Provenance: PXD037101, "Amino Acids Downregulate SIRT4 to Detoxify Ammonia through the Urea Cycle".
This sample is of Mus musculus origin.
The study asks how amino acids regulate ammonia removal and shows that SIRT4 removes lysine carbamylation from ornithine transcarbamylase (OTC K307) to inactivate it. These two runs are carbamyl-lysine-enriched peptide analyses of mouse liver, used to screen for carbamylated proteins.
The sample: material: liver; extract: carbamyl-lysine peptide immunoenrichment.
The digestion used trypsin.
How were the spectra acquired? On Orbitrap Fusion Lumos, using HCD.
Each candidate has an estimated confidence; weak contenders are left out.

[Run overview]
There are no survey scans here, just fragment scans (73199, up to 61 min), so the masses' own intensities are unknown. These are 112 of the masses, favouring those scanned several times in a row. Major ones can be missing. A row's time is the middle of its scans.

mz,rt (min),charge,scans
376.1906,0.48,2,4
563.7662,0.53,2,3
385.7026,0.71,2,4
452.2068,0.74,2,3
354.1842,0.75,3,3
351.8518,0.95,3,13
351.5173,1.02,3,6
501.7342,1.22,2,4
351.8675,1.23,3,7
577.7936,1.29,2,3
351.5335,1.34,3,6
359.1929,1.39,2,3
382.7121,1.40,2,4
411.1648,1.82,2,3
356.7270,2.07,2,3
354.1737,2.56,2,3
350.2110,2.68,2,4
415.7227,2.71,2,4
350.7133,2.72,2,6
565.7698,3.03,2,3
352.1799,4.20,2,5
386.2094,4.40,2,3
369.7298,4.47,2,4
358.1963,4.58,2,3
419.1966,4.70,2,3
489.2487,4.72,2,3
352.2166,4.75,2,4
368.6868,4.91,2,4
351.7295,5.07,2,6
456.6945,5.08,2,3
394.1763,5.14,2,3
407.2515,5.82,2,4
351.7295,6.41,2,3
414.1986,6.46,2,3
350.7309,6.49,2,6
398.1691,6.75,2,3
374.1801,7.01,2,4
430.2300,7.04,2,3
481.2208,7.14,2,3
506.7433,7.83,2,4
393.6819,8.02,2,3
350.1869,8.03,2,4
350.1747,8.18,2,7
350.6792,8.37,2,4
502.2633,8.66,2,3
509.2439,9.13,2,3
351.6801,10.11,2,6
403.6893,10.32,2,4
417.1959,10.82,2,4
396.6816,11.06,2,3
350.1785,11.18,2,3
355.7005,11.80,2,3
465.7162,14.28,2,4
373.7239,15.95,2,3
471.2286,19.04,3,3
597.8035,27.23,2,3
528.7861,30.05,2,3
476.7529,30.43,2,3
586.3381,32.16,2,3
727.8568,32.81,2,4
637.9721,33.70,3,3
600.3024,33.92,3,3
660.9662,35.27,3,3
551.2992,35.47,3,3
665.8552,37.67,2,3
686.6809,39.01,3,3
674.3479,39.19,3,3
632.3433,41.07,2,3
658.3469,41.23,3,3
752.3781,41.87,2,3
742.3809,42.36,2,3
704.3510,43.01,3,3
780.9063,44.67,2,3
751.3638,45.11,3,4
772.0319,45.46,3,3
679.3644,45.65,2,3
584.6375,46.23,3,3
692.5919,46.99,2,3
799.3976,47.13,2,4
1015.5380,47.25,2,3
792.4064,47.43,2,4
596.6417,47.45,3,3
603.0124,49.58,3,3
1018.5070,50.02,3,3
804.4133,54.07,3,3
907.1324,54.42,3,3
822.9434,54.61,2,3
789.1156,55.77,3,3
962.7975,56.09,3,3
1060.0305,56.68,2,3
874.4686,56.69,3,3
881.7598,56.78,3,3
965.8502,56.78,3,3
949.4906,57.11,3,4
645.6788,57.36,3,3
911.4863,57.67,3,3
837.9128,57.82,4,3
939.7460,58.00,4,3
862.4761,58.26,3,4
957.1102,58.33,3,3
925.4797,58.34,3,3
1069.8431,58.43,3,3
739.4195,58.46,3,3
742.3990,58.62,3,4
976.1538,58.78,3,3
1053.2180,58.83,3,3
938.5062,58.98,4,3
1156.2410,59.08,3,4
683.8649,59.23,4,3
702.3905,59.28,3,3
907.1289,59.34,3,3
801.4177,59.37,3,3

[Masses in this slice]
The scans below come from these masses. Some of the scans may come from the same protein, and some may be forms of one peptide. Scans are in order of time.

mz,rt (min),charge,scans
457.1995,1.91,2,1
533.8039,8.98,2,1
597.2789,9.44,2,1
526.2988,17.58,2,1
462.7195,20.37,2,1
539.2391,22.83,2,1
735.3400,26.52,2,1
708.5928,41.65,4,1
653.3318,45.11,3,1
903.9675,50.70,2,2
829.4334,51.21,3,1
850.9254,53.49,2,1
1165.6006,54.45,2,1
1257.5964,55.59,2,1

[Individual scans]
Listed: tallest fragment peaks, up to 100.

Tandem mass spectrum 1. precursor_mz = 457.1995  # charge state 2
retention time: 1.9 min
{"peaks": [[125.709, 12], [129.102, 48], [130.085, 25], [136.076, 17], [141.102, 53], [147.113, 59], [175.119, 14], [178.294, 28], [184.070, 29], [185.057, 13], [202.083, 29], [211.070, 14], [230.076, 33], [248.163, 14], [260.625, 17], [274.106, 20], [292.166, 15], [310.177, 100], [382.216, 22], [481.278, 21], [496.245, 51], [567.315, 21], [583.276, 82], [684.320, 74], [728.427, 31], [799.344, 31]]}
Proposed peptides: {"NDTSGEYK": "99%"}
Source protein: Annexin A6 (Anxa6, P14824)
Assignments: 147.113 [y1 +K], 310.177 [y2 +Y], 496.245 [y4 +GE], 583.276 [y5 +S], 684.320 [y6 +T], 799.344 [y7 +D], 230.076 [b2 +ND], 129.102 [y1-H2O], 130.085 [y1-NH3], 292.166 [y2-H2O], 202.083 [a2], 136.076 [immonium Y]

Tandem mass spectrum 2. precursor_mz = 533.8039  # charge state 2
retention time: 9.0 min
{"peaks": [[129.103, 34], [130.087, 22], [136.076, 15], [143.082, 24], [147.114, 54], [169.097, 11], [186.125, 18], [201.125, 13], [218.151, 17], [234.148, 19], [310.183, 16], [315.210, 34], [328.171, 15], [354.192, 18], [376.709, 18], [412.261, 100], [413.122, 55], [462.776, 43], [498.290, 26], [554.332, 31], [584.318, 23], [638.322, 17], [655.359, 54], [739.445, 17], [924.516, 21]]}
Proposed peptides: {"AAGQK[Carbamidomethyl]AAPPAK": "90%"}
Source protein: Large ribosomal subunit protein eL14 (Rpl14, Q9CR57)
Assignments: 147.114 [y1 +K], 218.151 [y2 +A], 315.210 [y3 +P], 412.261 [y4 +P], 554.332 [y6 +AA], 739.445 [y7 +K[Carbamidomethyl]], 924.516 [y9 +GQ], 462.776 [y9++], 498.290 [y10++ +A], 143.082 [b2 +AA], 584.318 [b6], 655.359 [b7 +A], 376.709 [b8++ +P], 129.103 [y1-H2O], 130.087 [y1-NH3], 201.125 [y2-NH3], 638.322 [b7-NH3], 169.097 [int. AP]

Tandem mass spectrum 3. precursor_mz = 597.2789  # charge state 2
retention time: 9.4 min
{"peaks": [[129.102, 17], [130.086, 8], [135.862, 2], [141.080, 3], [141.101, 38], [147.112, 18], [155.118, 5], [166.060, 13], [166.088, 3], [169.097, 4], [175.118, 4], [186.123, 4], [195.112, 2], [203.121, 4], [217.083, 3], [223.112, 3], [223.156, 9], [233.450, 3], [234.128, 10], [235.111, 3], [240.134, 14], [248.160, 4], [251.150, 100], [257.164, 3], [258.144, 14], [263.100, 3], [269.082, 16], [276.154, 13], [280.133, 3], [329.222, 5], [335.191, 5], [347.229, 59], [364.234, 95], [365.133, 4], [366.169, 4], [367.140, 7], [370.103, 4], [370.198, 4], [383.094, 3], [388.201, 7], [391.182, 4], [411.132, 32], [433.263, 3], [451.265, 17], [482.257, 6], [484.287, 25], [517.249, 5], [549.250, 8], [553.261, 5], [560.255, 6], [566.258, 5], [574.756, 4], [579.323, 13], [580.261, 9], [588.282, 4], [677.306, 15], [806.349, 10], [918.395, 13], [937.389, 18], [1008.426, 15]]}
Proposed peptides: {"K[Carbamidomethyl]AMEGAGTDEK": "80%", "[Carbamidomethyl]-KAMEGAGTDEK": "5%"}
Too few site-determining ions to place the modification firmly.
Source protein: Annexin A6 (Anxa6, P14824)
Assignments for the first candidate: 147.112 [y1 +K], 276.154 [y2 +E], 391.182 [y3 +D], 549.250 [y5 +GT], 677.306 [y7 +GA], 806.349 [y8 +E], 937.389 [y9 +M], 1008.426 [y10 +A], 388.201 [b3 +K[Carbamidomethyl]AM], 517.249 [b4 +E], 918.395 [b9], 129.102 [y1-H2O], 130.086 [y1-NH3], 258.144 [y2-H2O], 240.134 [b2-NH3]

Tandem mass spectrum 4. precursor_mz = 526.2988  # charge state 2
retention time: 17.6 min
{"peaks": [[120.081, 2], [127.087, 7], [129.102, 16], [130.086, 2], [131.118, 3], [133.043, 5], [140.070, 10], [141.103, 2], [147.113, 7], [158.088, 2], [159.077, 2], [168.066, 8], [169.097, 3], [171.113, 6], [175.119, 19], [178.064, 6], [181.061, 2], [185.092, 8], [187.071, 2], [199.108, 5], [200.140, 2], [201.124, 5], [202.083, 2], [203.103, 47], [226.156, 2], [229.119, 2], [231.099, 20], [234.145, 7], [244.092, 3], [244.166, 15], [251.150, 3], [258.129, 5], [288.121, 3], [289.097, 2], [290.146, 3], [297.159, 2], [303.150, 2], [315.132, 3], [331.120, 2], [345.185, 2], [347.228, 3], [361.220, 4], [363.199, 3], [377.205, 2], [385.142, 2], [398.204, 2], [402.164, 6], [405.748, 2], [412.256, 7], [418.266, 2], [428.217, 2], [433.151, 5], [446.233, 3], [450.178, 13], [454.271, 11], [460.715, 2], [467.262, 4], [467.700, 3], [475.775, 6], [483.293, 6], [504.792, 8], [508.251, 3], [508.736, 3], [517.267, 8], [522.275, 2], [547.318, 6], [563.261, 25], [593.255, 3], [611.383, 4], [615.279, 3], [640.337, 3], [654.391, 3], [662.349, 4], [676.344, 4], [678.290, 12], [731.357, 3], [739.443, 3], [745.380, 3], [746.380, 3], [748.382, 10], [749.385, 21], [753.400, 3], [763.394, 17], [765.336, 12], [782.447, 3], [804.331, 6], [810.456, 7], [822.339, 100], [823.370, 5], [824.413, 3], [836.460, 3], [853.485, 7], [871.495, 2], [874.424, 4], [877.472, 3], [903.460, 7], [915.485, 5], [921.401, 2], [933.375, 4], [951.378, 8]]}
Proposed peptides: {"TPAQK[Carbamyl]APAPK": "40%", "something else": "60%"}
Source protein: Large ribosomal subunit protein eL14 (Rpl14, Q9CR57), if the peptide is right
Assignments: 147.113 [y1 +K], 244.166 [y2 +P], 412.256 [y4 +PA], 483.293 [y5 +A], 654.391 [y6 +K[Carbamyl]], 782.447 [y7 +Q], 853.485 [y8 +A], 475.775 [y9++ +P], 199.108 [b2 +TP], 398.204 [b4 +AQ], 640.337 [b6 +K[Carbamyl]A], 129.102 [y1-H2O], 130.086 [y1-NH3], 226.156 [y2-H2O], 836.460 [y8-NH3], 467.262 [y9-NH3++], 171.113 [a2]

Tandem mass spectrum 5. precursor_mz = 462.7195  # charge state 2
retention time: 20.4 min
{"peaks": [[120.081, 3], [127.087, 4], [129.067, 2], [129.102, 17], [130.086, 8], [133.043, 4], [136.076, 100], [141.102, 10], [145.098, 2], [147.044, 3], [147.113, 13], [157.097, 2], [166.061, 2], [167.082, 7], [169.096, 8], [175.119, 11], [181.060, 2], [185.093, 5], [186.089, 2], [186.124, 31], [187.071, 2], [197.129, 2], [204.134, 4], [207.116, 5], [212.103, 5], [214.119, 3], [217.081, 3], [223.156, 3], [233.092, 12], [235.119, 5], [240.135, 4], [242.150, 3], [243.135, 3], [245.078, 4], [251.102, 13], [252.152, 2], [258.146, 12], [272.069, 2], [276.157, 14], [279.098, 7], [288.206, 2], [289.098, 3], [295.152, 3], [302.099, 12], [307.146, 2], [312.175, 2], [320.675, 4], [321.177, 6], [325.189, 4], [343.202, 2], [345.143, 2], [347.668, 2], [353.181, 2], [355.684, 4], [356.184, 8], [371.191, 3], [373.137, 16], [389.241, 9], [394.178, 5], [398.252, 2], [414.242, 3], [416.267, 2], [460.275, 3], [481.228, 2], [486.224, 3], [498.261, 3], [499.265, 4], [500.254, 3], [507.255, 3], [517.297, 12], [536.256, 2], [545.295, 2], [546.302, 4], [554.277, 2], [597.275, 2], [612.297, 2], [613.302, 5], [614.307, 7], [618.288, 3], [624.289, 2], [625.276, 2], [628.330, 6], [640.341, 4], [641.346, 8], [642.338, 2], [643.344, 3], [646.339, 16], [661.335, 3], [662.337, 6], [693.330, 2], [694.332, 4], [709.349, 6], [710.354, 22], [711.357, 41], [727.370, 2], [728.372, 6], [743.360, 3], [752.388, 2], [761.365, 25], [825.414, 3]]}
Proposed peptides: {"YDEGAIEK": "99%"}
Source protein: Succinyl-CoA:glutarate CoA-transferase (Sugct, Q7TNE1)
Assignments: 147.113 [y1 +K], 276.157 [y2 +E], 389.241 [y3 +I], 460.275 [y4 +A], 517.297 [y5 +G], 646.339 [y6 +E], 761.365 [y7 +D], 279.098 [b2 +YD], 129.102 [y1-H2O], 130.086 [y1-NH3], 258.146 [y2-H2O], 628.330 [y6-H2O], 743.360 [y7-H2O], 251.102 [a2], 242.150 [int. GAI], 302.099 [int. DEG], 371.191 [int. EGAI], 373.137 [int. DEGA], 136.076 [immonium Y]

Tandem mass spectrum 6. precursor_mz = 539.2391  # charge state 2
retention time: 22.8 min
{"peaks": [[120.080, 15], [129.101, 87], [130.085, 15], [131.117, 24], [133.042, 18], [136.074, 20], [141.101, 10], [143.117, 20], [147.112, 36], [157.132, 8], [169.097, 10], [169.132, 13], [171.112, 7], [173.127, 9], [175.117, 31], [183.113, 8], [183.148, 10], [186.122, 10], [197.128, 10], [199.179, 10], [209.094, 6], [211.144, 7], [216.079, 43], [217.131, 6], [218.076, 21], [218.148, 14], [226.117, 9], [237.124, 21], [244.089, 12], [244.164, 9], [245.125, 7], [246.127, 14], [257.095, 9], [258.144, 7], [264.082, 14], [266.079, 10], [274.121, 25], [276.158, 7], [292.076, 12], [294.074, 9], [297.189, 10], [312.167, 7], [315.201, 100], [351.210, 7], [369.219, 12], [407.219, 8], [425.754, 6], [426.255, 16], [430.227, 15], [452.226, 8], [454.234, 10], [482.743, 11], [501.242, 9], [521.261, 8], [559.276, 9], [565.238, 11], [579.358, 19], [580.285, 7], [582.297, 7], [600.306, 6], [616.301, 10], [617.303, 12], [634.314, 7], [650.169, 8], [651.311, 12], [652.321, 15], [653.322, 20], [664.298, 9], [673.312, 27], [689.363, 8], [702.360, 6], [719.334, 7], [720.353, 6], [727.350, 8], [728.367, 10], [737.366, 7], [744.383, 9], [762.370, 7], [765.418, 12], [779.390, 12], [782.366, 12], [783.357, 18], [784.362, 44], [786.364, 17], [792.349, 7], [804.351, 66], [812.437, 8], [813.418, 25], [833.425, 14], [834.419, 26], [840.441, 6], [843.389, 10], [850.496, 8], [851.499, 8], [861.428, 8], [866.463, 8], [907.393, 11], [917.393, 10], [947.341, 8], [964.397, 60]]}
Proposed peptides: {"IC[Carbamidomethyl]MNEDPAK": "99%"}
Source protein: Scaffold protein ILK (Ilk, O55222)
Assignments: 147.112 [y1 +K], 218.148 [y2 +A], 315.201 [y3 +P], 430.227 [y4 +D], 673.312 [y6 +NE], 804.351 [y7 +M], 274.121 [b2 +IC[Carbamidomethyl]], 129.101 [y1-H2O], 130.085 [y1-NH3], 297.189 [y3-H2O], 246.127 [a2], 133.042 [immonium C(cam)]

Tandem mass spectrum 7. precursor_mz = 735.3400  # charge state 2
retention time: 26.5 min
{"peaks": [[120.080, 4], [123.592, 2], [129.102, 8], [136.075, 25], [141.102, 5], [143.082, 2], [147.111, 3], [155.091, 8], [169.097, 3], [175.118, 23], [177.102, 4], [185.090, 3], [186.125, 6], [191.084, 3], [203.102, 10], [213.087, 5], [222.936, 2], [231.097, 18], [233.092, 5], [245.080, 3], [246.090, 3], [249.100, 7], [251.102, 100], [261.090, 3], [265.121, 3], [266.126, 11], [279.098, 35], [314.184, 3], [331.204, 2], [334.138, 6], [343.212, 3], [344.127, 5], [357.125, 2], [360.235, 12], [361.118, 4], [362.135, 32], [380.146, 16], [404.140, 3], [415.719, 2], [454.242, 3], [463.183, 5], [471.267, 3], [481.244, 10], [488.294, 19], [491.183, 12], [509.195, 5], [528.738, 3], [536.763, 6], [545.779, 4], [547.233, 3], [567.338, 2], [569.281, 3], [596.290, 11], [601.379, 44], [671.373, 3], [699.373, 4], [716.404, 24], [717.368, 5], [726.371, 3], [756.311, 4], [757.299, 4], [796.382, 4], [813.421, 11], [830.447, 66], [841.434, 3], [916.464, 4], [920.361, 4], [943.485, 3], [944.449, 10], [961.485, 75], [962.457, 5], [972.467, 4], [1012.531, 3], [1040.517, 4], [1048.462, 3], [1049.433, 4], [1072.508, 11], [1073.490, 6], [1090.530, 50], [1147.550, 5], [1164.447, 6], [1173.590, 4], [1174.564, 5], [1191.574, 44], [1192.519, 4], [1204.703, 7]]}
Proposed peptides: {"DYTEMNDLQK[Carbamidomethyl]R": "90%"}
Source protein: Glutathione peroxidase 1 (Gpx1, P11352)
Assignments: 175.118 [y1 +R], 360.235 [y2 +K[Carbamidomethyl]], 488.294 [y3 +Q], 601.379 [y4 +L], 716.404 [y5 +D], 830.447 [y6 +N], 415.719 [y6++], 961.485 [y7 +M], 481.244 [y7++], 1090.530 [y8 +E], 545.779 [y8++], 1191.574 [y9 +T], 596.290 [y9++], 279.098 [b2 +DY], 380.146 [b3 +T], 509.195 [b4 +E], 343.212 [y2-NH3], 471.267 [y3-NH3], 699.373 [y5-NH3], 813.421 [y6-NH3], 943.485 [y7-H2O], 944.449 [y7-NH3], 1072.508 [y8-H2O], 1073.490 [y8-NH3], 536.763 [y8-H2O++], 1174.564 [y9-NH3], 261.090 [b2-H2O], 362.135 [b3-H2O], 491.183 [b4-H2O], 251.102 [a2], 203.102 [int. TE-CO], 213.087 [int. TE-H2O], 231.097 [int. TE], 246.090 [int. MN], 314.184 [int. QK[Carbamidomethyl]], 361.118 [int. MND], 136.075 [immonium Y]

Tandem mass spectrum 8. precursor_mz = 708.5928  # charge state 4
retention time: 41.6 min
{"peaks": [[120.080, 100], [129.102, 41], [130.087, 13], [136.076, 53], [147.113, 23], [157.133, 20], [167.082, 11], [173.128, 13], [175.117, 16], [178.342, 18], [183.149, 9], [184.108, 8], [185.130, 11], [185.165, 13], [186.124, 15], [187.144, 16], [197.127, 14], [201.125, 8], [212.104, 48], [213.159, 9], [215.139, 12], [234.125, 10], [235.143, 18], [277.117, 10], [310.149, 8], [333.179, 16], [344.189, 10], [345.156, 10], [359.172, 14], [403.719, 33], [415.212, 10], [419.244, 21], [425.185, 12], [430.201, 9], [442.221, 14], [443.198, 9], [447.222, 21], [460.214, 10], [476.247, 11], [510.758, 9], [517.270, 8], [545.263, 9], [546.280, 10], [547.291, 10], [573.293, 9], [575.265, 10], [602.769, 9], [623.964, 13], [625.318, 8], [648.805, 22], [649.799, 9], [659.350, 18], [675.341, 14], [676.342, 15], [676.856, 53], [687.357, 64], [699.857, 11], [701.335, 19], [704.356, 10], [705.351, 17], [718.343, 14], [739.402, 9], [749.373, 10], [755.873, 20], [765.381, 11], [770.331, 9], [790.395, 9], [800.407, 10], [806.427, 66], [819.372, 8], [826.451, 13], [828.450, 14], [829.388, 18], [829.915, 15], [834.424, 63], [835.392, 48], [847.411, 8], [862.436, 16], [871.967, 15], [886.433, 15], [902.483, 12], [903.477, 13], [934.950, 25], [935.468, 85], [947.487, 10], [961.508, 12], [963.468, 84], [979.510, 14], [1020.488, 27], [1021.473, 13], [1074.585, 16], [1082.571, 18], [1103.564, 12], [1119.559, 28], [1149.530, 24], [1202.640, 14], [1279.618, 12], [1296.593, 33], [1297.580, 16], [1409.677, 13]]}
Proposed peptides: {"YVRPGGGFEPNFTLFEK[Carbamidomethyl]C[Carbamidomethyl]EVNGEK": "75%", "something else": "25%"}
Source protein: Glutathione peroxidase 1 (Gpx1, P11352), if the peptide is right
Assignments: 147.113 [y1 +K], 333.179 [y3 +GE], 447.222 [y4 +N], 546.280 [y5 +V], 675.341 [y6 +E], 1020.488 [y8 +K[Carbamidomethyl]C[Carbamidomethyl]], 1149.530 [y9 +E], 575.265 [y9++], 1296.593 [y10 +F], 648.805 [y10++], 1409.677 [y11 +L], 705.351 [y11++], 755.873 [y12++ +T], 829.388 [y13++ +F], 886.433 [y14++ +N], 934.950 [y15++ +P], 419.244 [b3 +YVR], 687.357 [b7], 344.189 [b7++], 834.424 [b8 +F], 963.468 [b9 +E], 129.102 [y1-H2O], 130.087 [y1-NH3], 430.201 [y4-NH3], 235.143 [a2], 212.104 [int. PGG], 359.172 [int. PNF], 120.080 [immonium F], 136.076 [immonium Y]

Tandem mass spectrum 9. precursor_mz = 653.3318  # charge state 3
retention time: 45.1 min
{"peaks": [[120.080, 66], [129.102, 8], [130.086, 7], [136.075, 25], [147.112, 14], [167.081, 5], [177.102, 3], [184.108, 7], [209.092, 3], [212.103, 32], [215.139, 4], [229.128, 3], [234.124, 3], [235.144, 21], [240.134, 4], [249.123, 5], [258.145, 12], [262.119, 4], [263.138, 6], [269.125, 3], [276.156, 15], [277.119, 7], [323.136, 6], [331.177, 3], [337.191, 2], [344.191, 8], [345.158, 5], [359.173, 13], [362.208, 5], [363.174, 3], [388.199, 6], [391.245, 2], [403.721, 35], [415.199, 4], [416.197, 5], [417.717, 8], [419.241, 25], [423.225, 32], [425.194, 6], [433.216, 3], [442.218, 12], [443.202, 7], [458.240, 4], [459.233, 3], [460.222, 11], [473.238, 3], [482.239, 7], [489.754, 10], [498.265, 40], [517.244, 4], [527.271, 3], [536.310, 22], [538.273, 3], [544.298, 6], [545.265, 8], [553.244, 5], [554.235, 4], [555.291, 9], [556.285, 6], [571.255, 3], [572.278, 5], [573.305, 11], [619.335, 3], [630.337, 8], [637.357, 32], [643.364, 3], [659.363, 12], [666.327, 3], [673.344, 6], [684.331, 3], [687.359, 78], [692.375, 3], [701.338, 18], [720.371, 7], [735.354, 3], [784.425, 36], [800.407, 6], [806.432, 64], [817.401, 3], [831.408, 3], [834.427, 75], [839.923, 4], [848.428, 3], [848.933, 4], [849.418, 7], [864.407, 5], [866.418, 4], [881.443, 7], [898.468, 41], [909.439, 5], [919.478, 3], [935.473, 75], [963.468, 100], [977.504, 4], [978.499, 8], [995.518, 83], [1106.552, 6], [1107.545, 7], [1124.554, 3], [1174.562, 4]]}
Proposed peptides: {"YVRPGGGFEPNFTLFEK": "99%"}
Source protein: Glutathione peroxidase 1 (Gpx1, P11352)
Assignments: 147.112 [y1 +K], 276.156 [y2 +E], 423.225 [y3 +F], 536.310 [y4 +L], 637.357 [y5 +T], 784.425 [y6 +F], 898.468 [y7 +N], 995.518 [y8 +P], 498.265 [y8++], 1124.554 [y9 +E], 848.428 [y15++], 263.138 [b2 +YV], 419.241 [b3 +R], 630.337 [b6 +PGG], 687.359 [b7 +G], 834.427 [b8 +F], 417.717 [b8++], 963.468 [b9 +E], 482.239 [b9++], 1174.562 [b11 +PN], 129.102 [y1-H2O], 130.086 [y1-NH3], 258.145 [y2-H2O], 881.443 [y7-NH3], 977.504 [y8-H2O], 978.499 [y8-NH3], 489.754 [y8-NH3++], 1106.552 [y9-H2O], 1107.545 [y9-NH3], 684.331 [y12-H2O++], 839.923 [y15-NH3++], 556.285 [b5-NH3], 817.401 [b8-NH3], 473.238 [b9-H2O++], 235.144 [a2], 391.245 [a3], 659.363 [a7], 806.432 [a8], 935.473 [a9], 184.108 [int. PN-CO], 212.103 [int. PN], 215.139 [int. TL], 234.124 [int. NF-CO], 249.123 [int. FT], 262.119 [int. NF], 269.125 [int. PGGG], 277.119 [int. FE], 359.173 [int. PNF], 362.208 [int. FTL], 416.197 [int. PGGGF], 460.222 [int. PNFT], 573.305 [int. PNFTL], 720.371 [int. PNFTLF], 120.080 [immonium F], 136.075 [immonium Y], 848.933 [y15++ M+1]

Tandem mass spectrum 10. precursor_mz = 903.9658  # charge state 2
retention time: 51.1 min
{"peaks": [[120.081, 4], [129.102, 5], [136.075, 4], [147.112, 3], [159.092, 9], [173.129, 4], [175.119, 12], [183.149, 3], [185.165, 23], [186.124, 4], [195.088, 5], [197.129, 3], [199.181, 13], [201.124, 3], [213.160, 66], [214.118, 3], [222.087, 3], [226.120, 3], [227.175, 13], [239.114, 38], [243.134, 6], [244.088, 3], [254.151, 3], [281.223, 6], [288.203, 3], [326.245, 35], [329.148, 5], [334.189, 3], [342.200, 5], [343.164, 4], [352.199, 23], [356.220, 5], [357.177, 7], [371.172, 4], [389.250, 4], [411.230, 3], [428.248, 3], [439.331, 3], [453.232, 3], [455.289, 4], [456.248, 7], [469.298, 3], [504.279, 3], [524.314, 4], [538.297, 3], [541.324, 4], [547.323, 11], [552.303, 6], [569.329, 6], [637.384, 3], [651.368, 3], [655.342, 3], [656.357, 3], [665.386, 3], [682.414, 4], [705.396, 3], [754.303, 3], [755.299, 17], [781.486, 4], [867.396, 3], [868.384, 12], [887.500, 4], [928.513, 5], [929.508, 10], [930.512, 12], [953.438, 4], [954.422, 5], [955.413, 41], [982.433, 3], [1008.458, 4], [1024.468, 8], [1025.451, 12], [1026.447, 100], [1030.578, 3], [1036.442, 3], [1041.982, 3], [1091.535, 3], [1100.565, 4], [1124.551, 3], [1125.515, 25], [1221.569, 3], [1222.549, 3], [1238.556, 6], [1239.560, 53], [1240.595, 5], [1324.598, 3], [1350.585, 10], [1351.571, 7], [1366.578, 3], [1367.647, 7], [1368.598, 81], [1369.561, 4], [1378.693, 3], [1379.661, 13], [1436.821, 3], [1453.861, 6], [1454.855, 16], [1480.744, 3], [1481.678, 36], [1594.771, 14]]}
Proposed peptides: unknown

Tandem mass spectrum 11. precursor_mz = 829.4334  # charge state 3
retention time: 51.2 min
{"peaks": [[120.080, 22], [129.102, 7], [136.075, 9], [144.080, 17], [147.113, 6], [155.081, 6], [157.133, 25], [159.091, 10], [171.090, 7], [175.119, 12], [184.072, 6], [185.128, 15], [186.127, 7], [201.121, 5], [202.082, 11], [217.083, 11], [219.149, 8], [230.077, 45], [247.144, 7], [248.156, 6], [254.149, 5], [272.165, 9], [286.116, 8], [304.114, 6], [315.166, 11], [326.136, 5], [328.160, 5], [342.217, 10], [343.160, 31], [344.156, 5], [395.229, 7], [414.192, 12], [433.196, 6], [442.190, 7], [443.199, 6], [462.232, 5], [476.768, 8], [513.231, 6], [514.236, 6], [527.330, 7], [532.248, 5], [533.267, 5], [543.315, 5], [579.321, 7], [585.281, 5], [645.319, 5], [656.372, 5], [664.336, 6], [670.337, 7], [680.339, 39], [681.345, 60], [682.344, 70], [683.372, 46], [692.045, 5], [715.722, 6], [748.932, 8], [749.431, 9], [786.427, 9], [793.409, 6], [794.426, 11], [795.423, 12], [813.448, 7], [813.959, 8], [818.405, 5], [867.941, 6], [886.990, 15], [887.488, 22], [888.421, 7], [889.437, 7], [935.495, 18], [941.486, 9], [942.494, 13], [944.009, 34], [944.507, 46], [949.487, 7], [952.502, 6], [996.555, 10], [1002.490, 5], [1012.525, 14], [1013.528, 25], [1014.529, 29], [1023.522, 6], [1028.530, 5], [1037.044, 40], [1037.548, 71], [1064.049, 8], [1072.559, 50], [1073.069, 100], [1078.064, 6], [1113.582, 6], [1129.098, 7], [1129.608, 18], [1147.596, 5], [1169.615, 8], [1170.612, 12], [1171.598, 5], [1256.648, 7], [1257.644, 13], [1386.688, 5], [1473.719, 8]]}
Proposed peptides: {"NDIAWNFEK[Carbamidomethyl]FLVGPDGVPVRR": "90%"}
Source protein: Glutathione peroxidase 1 (Gpx1, P11352)
Assignments: 175.119 [y1 +R], 527.330 [y4 +PVR], 342.217 [y6++ +GV], 476.768 [y9++ +GPD], 656.372 [y12++ +FLV], 748.932 [y13++ +K[Carbamidomethyl]], 813.448 [y14++ +E], 886.990 [y15++ +F], 944.009 [y16++ +N], 1037.044 [y17++ +W], 1072.559 [y18++ +A], 1129.098 [y19++ +I], 230.077 [b2 +ND], 343.160 [b3 +I], 414.192 [b4 +A], 935.495 [y9-NH3], 1028.530 [y17-NH3++], 1064.049 [y18-NH3++], 326.136 [b3-NH3], 1147.596 [b20-H2O++], 202.082 [a2], 315.166 [a3], 254.149 [int. VGP], 462.232 [int. FEK[Carbamidomethyl]], 120.080 [immonium F], 159.091 [immonium W], 749.431 [y13++ M+1], 887.488 [y15++ M+1], 944.507 [y16++ M+1], 1037.548 [y17++ M+1], 1073.069 [y18++ M+1], 1129.608 [y19++ M+1]

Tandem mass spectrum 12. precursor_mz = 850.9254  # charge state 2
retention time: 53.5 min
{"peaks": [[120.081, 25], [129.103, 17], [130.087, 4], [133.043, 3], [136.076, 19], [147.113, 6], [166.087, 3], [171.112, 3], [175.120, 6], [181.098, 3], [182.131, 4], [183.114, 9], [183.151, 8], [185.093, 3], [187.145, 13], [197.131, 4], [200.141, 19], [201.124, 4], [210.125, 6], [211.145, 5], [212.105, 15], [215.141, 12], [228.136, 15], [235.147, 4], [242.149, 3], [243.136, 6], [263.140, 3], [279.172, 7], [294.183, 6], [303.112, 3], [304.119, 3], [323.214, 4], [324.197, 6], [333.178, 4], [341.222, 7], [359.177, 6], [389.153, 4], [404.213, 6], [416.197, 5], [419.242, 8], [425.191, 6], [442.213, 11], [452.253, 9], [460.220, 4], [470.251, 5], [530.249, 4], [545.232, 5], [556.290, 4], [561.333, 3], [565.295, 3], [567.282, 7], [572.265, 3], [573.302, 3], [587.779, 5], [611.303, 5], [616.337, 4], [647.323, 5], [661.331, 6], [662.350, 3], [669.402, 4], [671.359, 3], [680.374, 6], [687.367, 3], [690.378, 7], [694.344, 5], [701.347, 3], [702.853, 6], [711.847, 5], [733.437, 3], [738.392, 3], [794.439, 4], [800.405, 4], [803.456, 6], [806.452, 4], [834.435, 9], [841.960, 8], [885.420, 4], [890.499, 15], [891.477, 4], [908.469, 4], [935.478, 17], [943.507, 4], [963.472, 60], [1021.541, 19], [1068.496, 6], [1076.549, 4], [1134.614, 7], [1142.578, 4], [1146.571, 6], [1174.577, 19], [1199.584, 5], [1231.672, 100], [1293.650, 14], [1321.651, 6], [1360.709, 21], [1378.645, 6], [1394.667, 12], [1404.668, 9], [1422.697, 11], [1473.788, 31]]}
Compared with scan 9, this peptide measures about 257.14 Da lighter. Shared peaks include scan 9's b2, b3, b7, b8, b9 and b11. Moved by the same mass: scan 9's y3 to 166.087 (y1 here), y4 to 279.172 (y2 here), y8 to 738.392 (y6 here).
Proposed peptides: {"YVRPGGGFEPNFTLF": "99%"}
Source protein: Glutathione peroxidase 1 (Gpx1, P11352)
Assignments: 166.087 [y1 +F], 279.172 [y2 +L], 738.392 [y6], 263.140 [b2 +YV], 419.242 [b3 +R], 687.367 [b7], 834.435 [b8 +F], 963.472 [b9 +E], 1174.577 [b11 +PN], 587.779 [b11++], 1321.651 [b12 +F], 661.331 [b12++], 1422.697 [b13 +T], 711.847 [b13++], 556.290 [b5-NH3], 1404.668 [b13-H2O], 702.853 [b13-H2O++], 235.147 [a2], 935.478 [a9], 1146.571 [a11], 1293.650 [a12], 212.105 [int. PGG], 359.177 [int. PNF], 416.197 [int. PGGGF], 460.220 [int. PNFT], 120.081 [immonium F], 136.076 [immonium Y]

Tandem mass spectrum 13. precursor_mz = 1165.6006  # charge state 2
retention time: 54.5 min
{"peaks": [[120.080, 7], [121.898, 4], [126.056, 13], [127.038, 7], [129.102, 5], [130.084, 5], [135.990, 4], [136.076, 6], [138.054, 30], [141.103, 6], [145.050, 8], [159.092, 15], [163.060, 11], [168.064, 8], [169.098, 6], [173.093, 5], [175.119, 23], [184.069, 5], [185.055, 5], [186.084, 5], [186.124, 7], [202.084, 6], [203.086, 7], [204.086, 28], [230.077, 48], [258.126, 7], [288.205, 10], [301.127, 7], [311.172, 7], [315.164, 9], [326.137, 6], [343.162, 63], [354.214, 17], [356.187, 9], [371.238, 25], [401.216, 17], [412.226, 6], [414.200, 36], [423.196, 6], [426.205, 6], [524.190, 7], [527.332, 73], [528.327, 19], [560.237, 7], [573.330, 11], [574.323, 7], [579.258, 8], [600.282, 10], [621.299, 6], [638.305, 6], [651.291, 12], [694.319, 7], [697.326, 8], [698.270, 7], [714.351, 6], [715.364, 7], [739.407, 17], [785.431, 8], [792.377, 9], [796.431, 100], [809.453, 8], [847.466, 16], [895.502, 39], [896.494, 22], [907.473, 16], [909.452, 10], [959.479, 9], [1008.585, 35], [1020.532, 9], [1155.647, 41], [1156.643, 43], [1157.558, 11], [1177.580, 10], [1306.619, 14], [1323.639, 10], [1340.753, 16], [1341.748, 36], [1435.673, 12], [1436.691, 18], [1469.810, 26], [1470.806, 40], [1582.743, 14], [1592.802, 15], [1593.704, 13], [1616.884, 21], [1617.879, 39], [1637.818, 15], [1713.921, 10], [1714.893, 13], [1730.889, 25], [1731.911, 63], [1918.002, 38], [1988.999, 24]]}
Against scan 11, the neutral mass is about 156.09 Da lighter. The peaks in common include that scan's b2, b3, b4 and y1. Shifted by that mass: scan 11's y4 to 371.238 (y3 here).
Proposed peptides: {"NDIAWNFEK[Carbamidomethyl]FLVGPDGVPVR": "90%"}
Source protein: Glutathione peroxidase 1 (Gpx1, P11352)
Assignments: 175.119 [y1 +R], 371.238 [y3 +PV], 527.332 [y5 +GV], 739.407 [y7 +PD], 796.431 [y8 +G], 895.502 [y9 +V], 1008.585 [y10 +L], 1155.647 [y11 +F], 1340.753 [y12 +K[Carbamidomethyl]], 1469.810 [y13 +E], 1616.884 [y14 +F], 1730.889 [y15 +N], 230.077 [b2 +ND], 343.162 [b3 +I], 414.200 [b4 +A], 600.282 [b5 +W], 1435.673 [b11], 354.214 [y3-NH3], 1713.921 [y15-NH3], 326.137 [b3-NH3], 1157.558 [b9-H2O], 202.084 [a2], 315.164 [a3], 258.126 [int. AW], 301.127 [int. WN], 120.080 [immonium F], 159.092 [immonium W], 1156.643 [y11 M+1], 1470.806 [y13 M+1], 1617.879 [y14 M+1]

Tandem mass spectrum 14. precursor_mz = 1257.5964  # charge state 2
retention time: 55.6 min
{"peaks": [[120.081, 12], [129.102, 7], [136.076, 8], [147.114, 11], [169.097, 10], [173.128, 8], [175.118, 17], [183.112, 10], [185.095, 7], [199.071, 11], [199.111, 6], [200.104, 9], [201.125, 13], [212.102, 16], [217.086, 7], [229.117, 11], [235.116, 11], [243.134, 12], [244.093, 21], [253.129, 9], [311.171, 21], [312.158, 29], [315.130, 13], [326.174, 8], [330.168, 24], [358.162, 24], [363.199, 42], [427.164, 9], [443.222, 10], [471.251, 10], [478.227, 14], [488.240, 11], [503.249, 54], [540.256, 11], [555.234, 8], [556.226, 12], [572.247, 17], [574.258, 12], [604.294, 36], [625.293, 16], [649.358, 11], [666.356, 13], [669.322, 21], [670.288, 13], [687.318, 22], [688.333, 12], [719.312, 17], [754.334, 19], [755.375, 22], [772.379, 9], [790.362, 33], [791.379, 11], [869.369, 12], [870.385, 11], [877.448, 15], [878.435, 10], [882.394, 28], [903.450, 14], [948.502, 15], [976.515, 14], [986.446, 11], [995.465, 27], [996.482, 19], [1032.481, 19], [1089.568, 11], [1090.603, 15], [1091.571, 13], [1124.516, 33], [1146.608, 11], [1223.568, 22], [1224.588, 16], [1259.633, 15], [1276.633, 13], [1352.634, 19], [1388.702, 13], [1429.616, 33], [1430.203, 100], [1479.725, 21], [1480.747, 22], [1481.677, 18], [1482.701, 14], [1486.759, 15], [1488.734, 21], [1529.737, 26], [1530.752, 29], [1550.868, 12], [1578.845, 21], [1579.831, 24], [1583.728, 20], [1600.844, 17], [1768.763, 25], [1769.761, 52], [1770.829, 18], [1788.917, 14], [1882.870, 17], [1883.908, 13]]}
Proposed peptides: {"DQAQEDAQVAAEILEIADTPSGDK": "90%"}
Source protein: Annexin A6 (Anxa6, P14824)
Assignments: 147.114 [y1 +K], 503.249 [y5], 604.294 [y6 +T], 719.312 [y7 +D], 790.362 [y8 +A], 903.450 [y9 +I], 1032.481 [y10 +E], 244.093 [b2 +DQ], 315.130 [b3 +A], 1482.701 [b14], 129.102 [y1-H2O]

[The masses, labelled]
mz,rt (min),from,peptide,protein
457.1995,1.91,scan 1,NDTSGEYK,Anxa6
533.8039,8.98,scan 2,AAGQK[Carbamidomethyl]AAPPAK,Rpl14
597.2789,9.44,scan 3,K[Carbamidomethyl]AMEGAGTDEK (site uncertain),Anxa6
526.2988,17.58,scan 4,TPAQK[Carbamyl]APAPK (only a guess),"Rpl14, if the peptide is right"
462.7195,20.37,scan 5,YDEGAIEK,Sugct
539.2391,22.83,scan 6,IC[Carbamidomethyl]MNEDPAK,Ilk
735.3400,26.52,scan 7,DYTEMNDLQK[Carbamidomethyl]R,Gpx1
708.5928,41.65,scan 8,YVRPGGGFEPNFTLFEK[Carbamidomethyl]C[Carbamidomethyl]EVNGEK (uncertain),"Gpx1, if the peptide is right"
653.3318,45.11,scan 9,YVRPGGGFEPNFTLFEK,Gpx1
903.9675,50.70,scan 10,no label,-
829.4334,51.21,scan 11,NDIAWNFEK[Carbamidomethyl]FLVGPDGVPVRR,Gpx1
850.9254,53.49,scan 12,YVRPGGGFEPNFTLF,Gpx1
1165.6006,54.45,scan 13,NDIAWNFEK[Carbamidomethyl]FLVGPDGVPVR,Gpx1
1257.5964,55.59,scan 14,DQAQEDAQVAAEILEIADTPSGDK,Anxa6

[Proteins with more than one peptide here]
- Scans 1, 3 and 14: 3 peptides of Annexin A6 (Anxa6, P14824). These scans cover residues 307-314, 446-456 and 517-540 of its 673 residues.
- Scans 7, 9, 11, 12 and 13: 5 peptides of Glutathione peroxidase 1 (Gpx1, P11352). These scans cover residues 53-63, 96-112 and 156-176 of its 201 residues. Scan 8 may belong here too.